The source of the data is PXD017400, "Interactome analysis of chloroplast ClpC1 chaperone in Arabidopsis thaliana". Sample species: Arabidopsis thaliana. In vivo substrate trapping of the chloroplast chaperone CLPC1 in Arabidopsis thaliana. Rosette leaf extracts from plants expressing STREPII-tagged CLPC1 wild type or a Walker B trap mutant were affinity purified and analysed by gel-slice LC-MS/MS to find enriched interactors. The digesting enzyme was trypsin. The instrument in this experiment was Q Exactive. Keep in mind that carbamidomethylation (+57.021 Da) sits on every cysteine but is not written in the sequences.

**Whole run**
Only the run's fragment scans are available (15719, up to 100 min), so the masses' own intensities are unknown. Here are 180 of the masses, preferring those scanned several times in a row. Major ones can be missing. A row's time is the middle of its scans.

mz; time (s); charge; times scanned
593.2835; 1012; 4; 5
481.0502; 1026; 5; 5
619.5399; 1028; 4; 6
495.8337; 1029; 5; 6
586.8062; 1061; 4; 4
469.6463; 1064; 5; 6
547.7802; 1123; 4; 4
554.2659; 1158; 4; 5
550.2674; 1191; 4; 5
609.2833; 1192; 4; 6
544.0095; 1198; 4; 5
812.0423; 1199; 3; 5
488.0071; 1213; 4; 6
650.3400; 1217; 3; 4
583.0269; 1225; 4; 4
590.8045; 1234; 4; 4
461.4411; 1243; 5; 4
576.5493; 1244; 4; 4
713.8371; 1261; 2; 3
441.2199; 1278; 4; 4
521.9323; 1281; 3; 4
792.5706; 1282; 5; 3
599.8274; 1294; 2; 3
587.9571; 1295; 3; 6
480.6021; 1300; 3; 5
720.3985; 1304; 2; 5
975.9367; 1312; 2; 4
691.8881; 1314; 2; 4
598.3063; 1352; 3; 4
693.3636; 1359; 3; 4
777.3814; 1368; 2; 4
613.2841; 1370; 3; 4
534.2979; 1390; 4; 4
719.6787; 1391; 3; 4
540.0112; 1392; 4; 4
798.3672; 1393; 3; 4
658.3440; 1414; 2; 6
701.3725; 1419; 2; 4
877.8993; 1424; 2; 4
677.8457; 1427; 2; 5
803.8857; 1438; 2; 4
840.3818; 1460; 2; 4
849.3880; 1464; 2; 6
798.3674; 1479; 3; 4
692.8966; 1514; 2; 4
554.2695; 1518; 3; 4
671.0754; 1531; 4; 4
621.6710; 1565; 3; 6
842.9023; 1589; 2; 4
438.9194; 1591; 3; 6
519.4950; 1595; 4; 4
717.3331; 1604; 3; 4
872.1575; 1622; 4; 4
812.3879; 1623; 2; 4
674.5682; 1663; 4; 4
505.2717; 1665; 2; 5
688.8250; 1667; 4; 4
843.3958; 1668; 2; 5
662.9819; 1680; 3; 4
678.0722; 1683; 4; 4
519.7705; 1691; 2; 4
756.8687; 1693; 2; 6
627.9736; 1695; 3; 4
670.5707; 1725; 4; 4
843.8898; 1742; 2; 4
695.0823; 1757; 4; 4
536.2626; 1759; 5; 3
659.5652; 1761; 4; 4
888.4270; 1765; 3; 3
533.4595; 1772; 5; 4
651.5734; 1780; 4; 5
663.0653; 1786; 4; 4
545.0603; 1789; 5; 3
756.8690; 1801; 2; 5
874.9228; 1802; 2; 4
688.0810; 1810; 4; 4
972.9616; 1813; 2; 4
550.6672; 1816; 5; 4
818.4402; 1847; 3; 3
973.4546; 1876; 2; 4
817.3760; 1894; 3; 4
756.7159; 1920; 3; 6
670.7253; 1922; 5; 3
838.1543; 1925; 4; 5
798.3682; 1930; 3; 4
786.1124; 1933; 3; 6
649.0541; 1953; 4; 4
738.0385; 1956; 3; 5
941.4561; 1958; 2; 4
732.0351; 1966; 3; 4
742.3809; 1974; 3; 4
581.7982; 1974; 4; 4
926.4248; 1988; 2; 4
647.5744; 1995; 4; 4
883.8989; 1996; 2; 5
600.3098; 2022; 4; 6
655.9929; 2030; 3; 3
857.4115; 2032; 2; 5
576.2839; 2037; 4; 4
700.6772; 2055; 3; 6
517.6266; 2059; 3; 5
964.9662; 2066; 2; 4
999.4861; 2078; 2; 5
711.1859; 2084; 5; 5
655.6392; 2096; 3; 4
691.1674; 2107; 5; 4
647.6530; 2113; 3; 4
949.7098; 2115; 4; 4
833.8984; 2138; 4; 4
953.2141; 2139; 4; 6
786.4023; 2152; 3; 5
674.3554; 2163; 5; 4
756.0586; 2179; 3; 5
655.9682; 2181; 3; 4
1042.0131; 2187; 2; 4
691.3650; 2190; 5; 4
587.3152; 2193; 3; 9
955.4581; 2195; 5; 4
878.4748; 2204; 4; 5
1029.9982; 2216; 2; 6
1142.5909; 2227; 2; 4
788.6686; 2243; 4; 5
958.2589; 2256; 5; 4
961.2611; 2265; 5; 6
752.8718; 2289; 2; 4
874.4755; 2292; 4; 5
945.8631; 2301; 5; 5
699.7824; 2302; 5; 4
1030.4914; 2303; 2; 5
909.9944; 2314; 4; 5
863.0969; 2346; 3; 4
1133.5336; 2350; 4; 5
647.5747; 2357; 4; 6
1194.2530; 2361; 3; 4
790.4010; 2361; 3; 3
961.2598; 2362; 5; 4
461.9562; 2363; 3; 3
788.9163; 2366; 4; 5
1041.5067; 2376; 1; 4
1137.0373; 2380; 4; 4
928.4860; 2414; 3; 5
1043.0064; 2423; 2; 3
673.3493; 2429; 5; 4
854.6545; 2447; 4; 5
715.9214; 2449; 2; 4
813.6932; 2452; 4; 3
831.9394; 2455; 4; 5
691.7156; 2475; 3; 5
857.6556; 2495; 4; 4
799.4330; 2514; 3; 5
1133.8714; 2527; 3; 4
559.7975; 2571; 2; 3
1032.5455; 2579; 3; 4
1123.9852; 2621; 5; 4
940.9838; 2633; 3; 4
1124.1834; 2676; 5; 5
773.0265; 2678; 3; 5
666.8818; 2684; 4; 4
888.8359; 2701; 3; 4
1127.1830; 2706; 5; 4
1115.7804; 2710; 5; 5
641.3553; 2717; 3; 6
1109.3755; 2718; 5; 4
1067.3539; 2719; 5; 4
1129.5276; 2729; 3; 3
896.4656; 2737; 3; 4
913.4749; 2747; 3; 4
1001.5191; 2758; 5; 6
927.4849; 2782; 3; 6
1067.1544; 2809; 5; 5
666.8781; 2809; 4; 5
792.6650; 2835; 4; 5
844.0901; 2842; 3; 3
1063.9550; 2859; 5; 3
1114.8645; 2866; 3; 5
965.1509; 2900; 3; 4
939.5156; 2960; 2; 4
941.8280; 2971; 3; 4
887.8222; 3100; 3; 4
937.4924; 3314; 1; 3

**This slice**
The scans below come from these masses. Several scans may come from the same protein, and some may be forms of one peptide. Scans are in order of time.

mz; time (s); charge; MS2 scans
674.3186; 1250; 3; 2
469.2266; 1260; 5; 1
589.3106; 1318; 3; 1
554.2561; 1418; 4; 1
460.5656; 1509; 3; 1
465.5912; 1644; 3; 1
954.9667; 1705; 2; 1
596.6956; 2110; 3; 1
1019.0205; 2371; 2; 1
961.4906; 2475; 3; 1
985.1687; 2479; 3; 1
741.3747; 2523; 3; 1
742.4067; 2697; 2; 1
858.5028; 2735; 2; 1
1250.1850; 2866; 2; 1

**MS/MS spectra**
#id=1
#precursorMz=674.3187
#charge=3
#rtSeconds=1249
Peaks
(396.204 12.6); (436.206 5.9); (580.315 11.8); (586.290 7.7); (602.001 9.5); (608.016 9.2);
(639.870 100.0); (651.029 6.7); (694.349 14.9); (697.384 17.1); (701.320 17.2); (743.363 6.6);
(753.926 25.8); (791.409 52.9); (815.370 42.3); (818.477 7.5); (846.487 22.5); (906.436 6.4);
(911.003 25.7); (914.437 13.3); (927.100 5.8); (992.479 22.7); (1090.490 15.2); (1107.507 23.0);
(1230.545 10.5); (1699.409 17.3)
Best hit: SRENVDNVDSNPNEIYR, confident
Source protein: hypothetical protein (AT9943_LOCUS18461, A0A7G2F653)
Peak annotations: y6^2 at 396.204 | y4 at 580.315 | b5 at 586.290 | y5 at 694.349 | b6 at 701.320 | y6 at 791.409 | b7 at 815.370 | b8 at 914.437 | y8 at 992.479 | y9-NH3 at 1090.490 | y9 at 1107.507 | b11 at 1230.545

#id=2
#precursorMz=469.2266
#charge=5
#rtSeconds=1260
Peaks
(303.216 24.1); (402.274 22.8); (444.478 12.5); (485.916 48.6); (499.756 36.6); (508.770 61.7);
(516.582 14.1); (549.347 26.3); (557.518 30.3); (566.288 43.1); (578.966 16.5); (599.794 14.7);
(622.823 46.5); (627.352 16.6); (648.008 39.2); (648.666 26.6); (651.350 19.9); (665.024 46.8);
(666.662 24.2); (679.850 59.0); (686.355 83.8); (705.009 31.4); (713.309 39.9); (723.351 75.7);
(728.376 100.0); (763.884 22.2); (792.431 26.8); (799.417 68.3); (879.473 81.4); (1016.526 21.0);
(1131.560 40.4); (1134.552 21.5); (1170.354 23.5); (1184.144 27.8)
Best hit: SSGDNFHAAPNIDHSQDFVRK, confident
Source protein: Alpha-amylase 3, chloroplastic (AMY3, Q94A41)
Peak annotations: y2 at 303.216 | y3 at 402.274 | y12^3 at 485.916 | y8-H2O^2 at 499.756 | y8^2 at 508.770 | y4 at 549.347 | y9^2 at 566.288 | y15^3 at 578.966 | y10^2 at 622.823 | y11^2 at 679.850 | y19^3 at 723.351 | y12^2 at 728.376 | y13^2 at 763.884 | y6 at 792.431 | y14^2 at 799.417 | y7 at 879.473 | y8 at 1016.526 | y9 at 1131.560

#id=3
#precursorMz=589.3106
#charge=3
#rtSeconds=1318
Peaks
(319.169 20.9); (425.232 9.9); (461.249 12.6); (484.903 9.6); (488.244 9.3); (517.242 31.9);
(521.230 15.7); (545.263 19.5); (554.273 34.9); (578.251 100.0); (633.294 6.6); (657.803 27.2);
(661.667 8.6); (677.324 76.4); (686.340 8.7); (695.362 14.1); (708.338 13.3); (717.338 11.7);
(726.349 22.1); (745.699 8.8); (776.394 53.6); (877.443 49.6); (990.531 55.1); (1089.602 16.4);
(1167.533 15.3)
Best hit: LTGAQKDYIVVGSDSGR, probable
Source protein: Spliceosome-associated protein 130 A (SAP130A, P0DKL4)
Peak annotations: y3 at 319.169 | y5 at 521.230 | y6 at 578.251 | y7 at 677.324 | y8 at 776.394 | b8 at 877.443 | b9 at 990.531 | b10 at 1089.602

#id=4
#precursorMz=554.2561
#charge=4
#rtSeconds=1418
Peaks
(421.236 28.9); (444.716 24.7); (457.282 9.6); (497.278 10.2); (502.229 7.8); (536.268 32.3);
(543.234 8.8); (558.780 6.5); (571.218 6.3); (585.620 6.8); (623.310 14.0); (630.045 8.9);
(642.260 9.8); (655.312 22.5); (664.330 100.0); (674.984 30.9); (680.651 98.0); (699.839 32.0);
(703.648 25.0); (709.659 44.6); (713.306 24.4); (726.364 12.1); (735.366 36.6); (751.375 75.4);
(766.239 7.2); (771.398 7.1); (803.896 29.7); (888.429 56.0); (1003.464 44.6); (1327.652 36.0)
Relative to scan 2, the neutral mass is about 128.10 Da lighter. Shifted by that mass, divided by the ion's charge: scan 2's y6 to 664.330 (y5 here), y7 to 751.375 (y6 here), y8 to 888.429 (y7 here), y8^2 to 444.716 (y7^2 here), y9 to 1003.464 (y8 here).
Best hit: SSGDNFHAAPNIDHSQDFVR, confident
Source protein: Alpha-amylase 3, chloroplastic (AMY3, Q94A41)
Peak annotations: y7^2 at 444.716 | y8^2 at 502.229 | y14^3 at 536.268 | y9^2 at 558.780 | y16^3 at 623.310 | y11-H2O^2 at 655.312 | y5 at 664.330 | y18^3 at 680.651 | y12^2 at 699.839 | y19^3 at 709.659 | y13-H2O^2 at 726.364 | y13^2 at 735.366 | y6 at 751.375 | y14^2 at 803.896 | y7 at 888.429 | y8 at 1003.464 | y11 at 1327.652

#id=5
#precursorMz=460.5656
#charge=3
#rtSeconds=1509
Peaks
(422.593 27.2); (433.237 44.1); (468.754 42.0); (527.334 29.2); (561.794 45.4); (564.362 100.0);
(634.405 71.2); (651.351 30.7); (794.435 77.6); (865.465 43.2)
Best hit: AGEADAACALFKR, probable
Source protein: Pentatricopeptide repeat-containing protein At4g31850, chloroplastic (PGR3, Q9SZ52)
Peak annotations: y7^2 at 433.237 | y8^2 at 468.754 | y10^2 at 561.794 | y5 at 634.405 | y6 at 794.435 | y7 at 865.465

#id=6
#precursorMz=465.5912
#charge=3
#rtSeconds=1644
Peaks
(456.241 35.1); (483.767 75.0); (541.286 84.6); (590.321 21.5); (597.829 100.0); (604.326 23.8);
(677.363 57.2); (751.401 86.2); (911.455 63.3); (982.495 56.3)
Best hit: SIIDSKFENLTK, probable
Source protein: Conserved oligomeric Golgi complex subunit 1 (COG1, Q9FFF3)
Peak annotations: y8^2 at 483.767 | y9^2 at 541.286 | y10^2 at 597.829 | y5 at 604.326 | y6 at 751.401

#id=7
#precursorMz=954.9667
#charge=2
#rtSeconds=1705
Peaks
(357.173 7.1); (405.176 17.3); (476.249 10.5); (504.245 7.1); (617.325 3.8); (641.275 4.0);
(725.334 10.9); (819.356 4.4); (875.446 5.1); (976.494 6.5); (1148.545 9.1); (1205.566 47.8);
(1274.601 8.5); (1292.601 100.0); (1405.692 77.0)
Best hit: FAADVLSGGDTSTNVETPK, probable
Source protein: Conserved oligomeric Golgi complex subunit 1 (COG1, Q9FFF3)
Peak annotations: b4 at 405.176 | a5 at 476.249 | b5 at 504.245 | b6 at 617.325 | y8 at 875.446 | y9 at 976.494 | y11 at 1148.545 | y12 at 1205.566 | y13 at 1292.601 | y14 at 1405.692

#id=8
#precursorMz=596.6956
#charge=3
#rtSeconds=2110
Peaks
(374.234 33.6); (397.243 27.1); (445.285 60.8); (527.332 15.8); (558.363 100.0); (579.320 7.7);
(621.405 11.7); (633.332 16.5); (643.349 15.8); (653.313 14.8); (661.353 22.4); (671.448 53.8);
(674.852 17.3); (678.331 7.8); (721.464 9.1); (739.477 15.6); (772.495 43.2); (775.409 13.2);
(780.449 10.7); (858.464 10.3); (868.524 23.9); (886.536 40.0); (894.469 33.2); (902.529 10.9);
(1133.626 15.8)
Best hit: LKPTVVTYNTLLAGLGK, probable
Source protein: Pentatricopeptide repeat-containing protein At4g31850, chloroplastic (PGR3, Q9SZ52)
Peak annotations: y4 at 374.234 | int. PTVV at 397.243 | y5 at 445.285 | y6 at 558.363 | b6-NH3 at 621.405 | int. PTVVTY at 661.353 | y7 at 671.448 | b7-H2O at 721.464 | b7 at 739.477 | y8 at 772.495 | y9-H2O at 868.524 | y9 at 886.536 | b8 at 902.529 | y11-NH3 at 1133.626

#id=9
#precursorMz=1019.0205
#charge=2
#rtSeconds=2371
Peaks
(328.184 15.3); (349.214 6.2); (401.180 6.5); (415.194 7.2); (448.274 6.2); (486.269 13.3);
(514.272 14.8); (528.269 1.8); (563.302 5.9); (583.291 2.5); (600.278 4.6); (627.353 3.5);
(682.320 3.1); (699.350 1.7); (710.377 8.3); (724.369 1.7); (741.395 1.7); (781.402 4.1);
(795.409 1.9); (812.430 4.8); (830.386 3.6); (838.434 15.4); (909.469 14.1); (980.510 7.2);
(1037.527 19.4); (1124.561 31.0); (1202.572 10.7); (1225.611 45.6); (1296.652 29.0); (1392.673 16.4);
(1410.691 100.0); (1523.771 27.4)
Best hit: IVDWINATSGAAGAFDVTTK, confident
Source protein: Alpha-amylase 3, chloroplastic (AMY3, Q94A41)
Peak annotations: b3 at 328.184 | y3 at 349.214 | int. VDW at 401.180 | y4 at 448.274 | a4 at 486.269 | b4 at 514.272 | y5 at 563.302 | b5 at 627.353 | y6 at 710.377 | b6-NH3 at 724.369 | b6 at 741.395 | y7 at 781.402 | b7-NH3 at 795.409 | b7 at 812.430 | y8 at 838.434 | y9 at 909.469 | y10 at 980.510 | y11 at 1037.527 | y12 at 1124.561 | y13 at 1225.611 | y14 at 1296.652 | y15-H2O at 1392.673 | y15 at 1410.691 | y16 at 1523.771

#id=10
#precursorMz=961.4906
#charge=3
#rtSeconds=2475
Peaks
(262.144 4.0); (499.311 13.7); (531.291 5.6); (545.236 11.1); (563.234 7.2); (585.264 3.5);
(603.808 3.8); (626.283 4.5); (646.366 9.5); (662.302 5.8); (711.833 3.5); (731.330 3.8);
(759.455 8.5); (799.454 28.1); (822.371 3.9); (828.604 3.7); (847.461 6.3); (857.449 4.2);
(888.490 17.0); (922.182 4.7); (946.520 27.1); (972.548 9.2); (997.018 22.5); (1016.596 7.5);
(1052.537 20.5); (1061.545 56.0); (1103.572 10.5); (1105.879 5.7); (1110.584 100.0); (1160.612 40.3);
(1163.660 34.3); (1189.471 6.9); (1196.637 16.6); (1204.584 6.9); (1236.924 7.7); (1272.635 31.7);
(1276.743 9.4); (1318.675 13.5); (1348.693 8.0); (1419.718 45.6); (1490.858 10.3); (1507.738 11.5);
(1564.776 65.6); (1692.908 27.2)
Best hit: TSSDTAVVETAQSDDVIFKEIFPVQR, probable
Source protein: Alpha-amylase 3, chloroplastic (AMY3, Q94A41)
Peak annotations: b6 at 563.234 | y5 at 646.366 | b7 at 662.302 | y6 at 759.455 | y7 at 888.490 | y17^2 at 997.018 | y8 at 1016.596 | y18-H2O^2 at 1052.537 | y18^2 at 1061.545 | y20^2 at 1160.612 | y9 at 1163.660 | y10 at 1276.743 | y12 at 1490.858 | y14 at 1692.908

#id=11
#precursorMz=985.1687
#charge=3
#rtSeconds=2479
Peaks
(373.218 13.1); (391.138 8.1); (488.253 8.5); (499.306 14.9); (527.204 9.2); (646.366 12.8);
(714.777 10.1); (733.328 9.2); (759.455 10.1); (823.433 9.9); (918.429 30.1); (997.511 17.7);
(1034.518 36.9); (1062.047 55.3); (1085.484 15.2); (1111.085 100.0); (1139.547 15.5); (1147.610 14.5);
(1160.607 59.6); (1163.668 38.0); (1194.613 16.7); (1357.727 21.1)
Against scan 10, this peptide measures about 71.03 Da heavier. Shared peaks include scan 10's y5, y6, y9 and y20^2. Shifted by that mass: that scan's b7 to 733.328 (b8 here).
Best hit: ATSSDTAVVETAQSDDVIFKEIFPVQR, possible
Source protein: Alpha-amylase 3, chloroplastic (AMY3, Q94A41), if the peptide is right
Peak annotations: y4 at 499.306 | y5 at 646.366 | b8 at 733.328 | y6 at 759.455 | y19^2 at 1111.085 | y20^2 at 1160.607 | y9 at 1163.668

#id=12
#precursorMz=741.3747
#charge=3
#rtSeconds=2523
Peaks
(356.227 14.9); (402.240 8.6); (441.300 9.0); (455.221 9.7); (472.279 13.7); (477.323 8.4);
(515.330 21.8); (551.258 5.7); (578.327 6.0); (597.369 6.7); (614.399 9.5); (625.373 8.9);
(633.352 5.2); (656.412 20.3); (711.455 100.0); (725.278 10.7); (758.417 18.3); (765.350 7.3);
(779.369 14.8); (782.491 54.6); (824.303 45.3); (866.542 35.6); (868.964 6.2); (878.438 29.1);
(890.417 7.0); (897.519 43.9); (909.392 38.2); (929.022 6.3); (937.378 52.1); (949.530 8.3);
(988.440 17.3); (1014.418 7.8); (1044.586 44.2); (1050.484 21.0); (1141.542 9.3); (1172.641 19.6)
Best hit: ALGEAQDDILQFDAPVLINR, carrying an aluminium ion in place of three protons (+23.958 Da) at an undetermined site, probable
Source protein: Lipoxygenase 2, chloroplastic (LOX2, P38418)
Peak annotations: y6^2 at 356.227 | y3 at 402.240 | y4 at 515.330 | y5-NH3 at 597.369 | y5 at 614.399 | y6 at 711.455 | y7 at 782.491 | b8 at 824.303 | y8 at 897.519 | a9 at 909.392 | b9 at 937.378 | y9 at 1044.586 | b10 at 1050.484 | y10 at 1172.641

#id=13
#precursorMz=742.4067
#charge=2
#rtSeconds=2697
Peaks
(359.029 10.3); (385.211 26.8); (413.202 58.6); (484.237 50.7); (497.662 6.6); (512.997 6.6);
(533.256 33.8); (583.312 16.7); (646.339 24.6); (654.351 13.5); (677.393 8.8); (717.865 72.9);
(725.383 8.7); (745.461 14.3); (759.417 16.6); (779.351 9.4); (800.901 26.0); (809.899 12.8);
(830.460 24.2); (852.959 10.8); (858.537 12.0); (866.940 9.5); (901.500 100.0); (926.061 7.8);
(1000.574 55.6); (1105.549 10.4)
Best hit: [Gln->pyro-Glu]-QTSLAVAALLGAEEK, confident
Source protein: Conserved oligomeric Golgi complex subunit 1 (COG1, Q9FFF3)
Peak annotations: b4 at 413.202 | b5 at 484.237 | y5 at 533.256 | b6 at 583.312 | y6 at 646.339 | b7 at 654.351 | b8 at 725.383 | y7 at 759.417 | y8 at 830.460 | y9 at 901.500 | y10 at 1000.574

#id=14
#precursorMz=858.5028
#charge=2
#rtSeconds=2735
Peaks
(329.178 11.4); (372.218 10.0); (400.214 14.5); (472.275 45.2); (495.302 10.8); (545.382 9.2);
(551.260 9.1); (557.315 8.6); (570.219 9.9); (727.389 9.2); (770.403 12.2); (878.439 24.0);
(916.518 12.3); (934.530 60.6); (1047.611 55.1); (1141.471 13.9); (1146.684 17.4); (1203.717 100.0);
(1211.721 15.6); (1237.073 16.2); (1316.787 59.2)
Best hit: GSALALGVLPYELLTAK, probable
Source protein: Tubulin-folding cofactor D (TFCD, Q8L5R3)
Peak annotations: b4 at 329.178 | b5 at 400.214 | b6-H2O at 495.302 | y8-H2O at 916.518 | y8 at 934.530 | y9 at 1047.611 | y10 at 1146.684 | y11 at 1203.717 | y12 at 1316.787

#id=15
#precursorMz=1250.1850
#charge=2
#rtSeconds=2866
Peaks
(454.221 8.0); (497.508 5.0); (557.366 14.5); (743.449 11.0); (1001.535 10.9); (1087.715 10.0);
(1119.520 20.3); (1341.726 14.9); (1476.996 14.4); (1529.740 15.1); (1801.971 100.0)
Best hit: QTLAGLNPYSIQLVEEWPLISK, possible
Source protein: Lipoxygenase 2, chloroplastic (LOX2, P38418), if the peptide is right
Peak annotations: b5-NH3 at 454.221 | y5 at 557.366 | y6 at 743.449 | y8 at 1001.535 | y11 at 1341.726 | y15 at 1801.971

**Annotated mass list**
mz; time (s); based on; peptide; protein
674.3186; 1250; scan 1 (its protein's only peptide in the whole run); SRENVDNVDSNPNEIYR; hypothetical protein (A0A7G2F653) (rests on one peptide)
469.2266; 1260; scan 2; SSGDNFHAAPNIDHSQDFVRK; AMY3
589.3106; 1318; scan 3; LTGAQKDYIVVGSDSGR; SAP130A
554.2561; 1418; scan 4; SSGDNFHAAPNIDHSQDFVR; AMY3
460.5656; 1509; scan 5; AGEADAACALFKR; PGR3
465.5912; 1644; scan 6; SIIDSKFENLTK; COG1
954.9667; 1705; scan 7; FAADVLSGGDTSTNVETPK; COG1
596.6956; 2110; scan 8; LKPTVVTYNTLLAGLGK; PGR3
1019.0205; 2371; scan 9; IVDWINATSGAAGAFDVTTK; AMY3
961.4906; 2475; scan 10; TSSDTAVVETAQSDDVIFKEIFPVQR; AMY3
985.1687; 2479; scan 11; ATSSDTAVVETAQSDDVIFKEIFPVQR (uncertain); AMY3, if the peptide is right
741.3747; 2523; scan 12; ALGEAQDDILQFDAPVLINR with an aluminium ion in place of three protons (+23.958 Da) (unlocalised); LOX2
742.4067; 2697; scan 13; [Gln->pyro-Glu]-QTSLAVAALLGAEEK; COG1
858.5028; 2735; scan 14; GSALALGVLPYELLTAK; TFCD
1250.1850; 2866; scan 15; QTLAGLNPYSIQLVEEWPLISK (uncertain); LOX2, if the peptide is right

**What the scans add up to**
- Scans 2, 4, 9 and 10: 4 peptides of Alpha-amylase 3, chloroplastic (AMY3, Q94A41). These scans cover residues 67-92, 625-645 and 714-733 of its 887 residues. Scan 11 may belong here too.
- Scans 5 and 8: 2 peptides of Pentatricopeptide repeat-containing protein At4g31850, chloroplastic (PGR3, Q9SZ52). These scans cover residues 569-585 and 939-951 of its 1112 residues.
- Scans 6, 7 and 13: 3 peptides of Conserved oligomeric Golgi complex subunit 1 (COG1, Q9FFF3). These scans cover residues 443-454, 678-692 and 841-859 of its 1068 residues.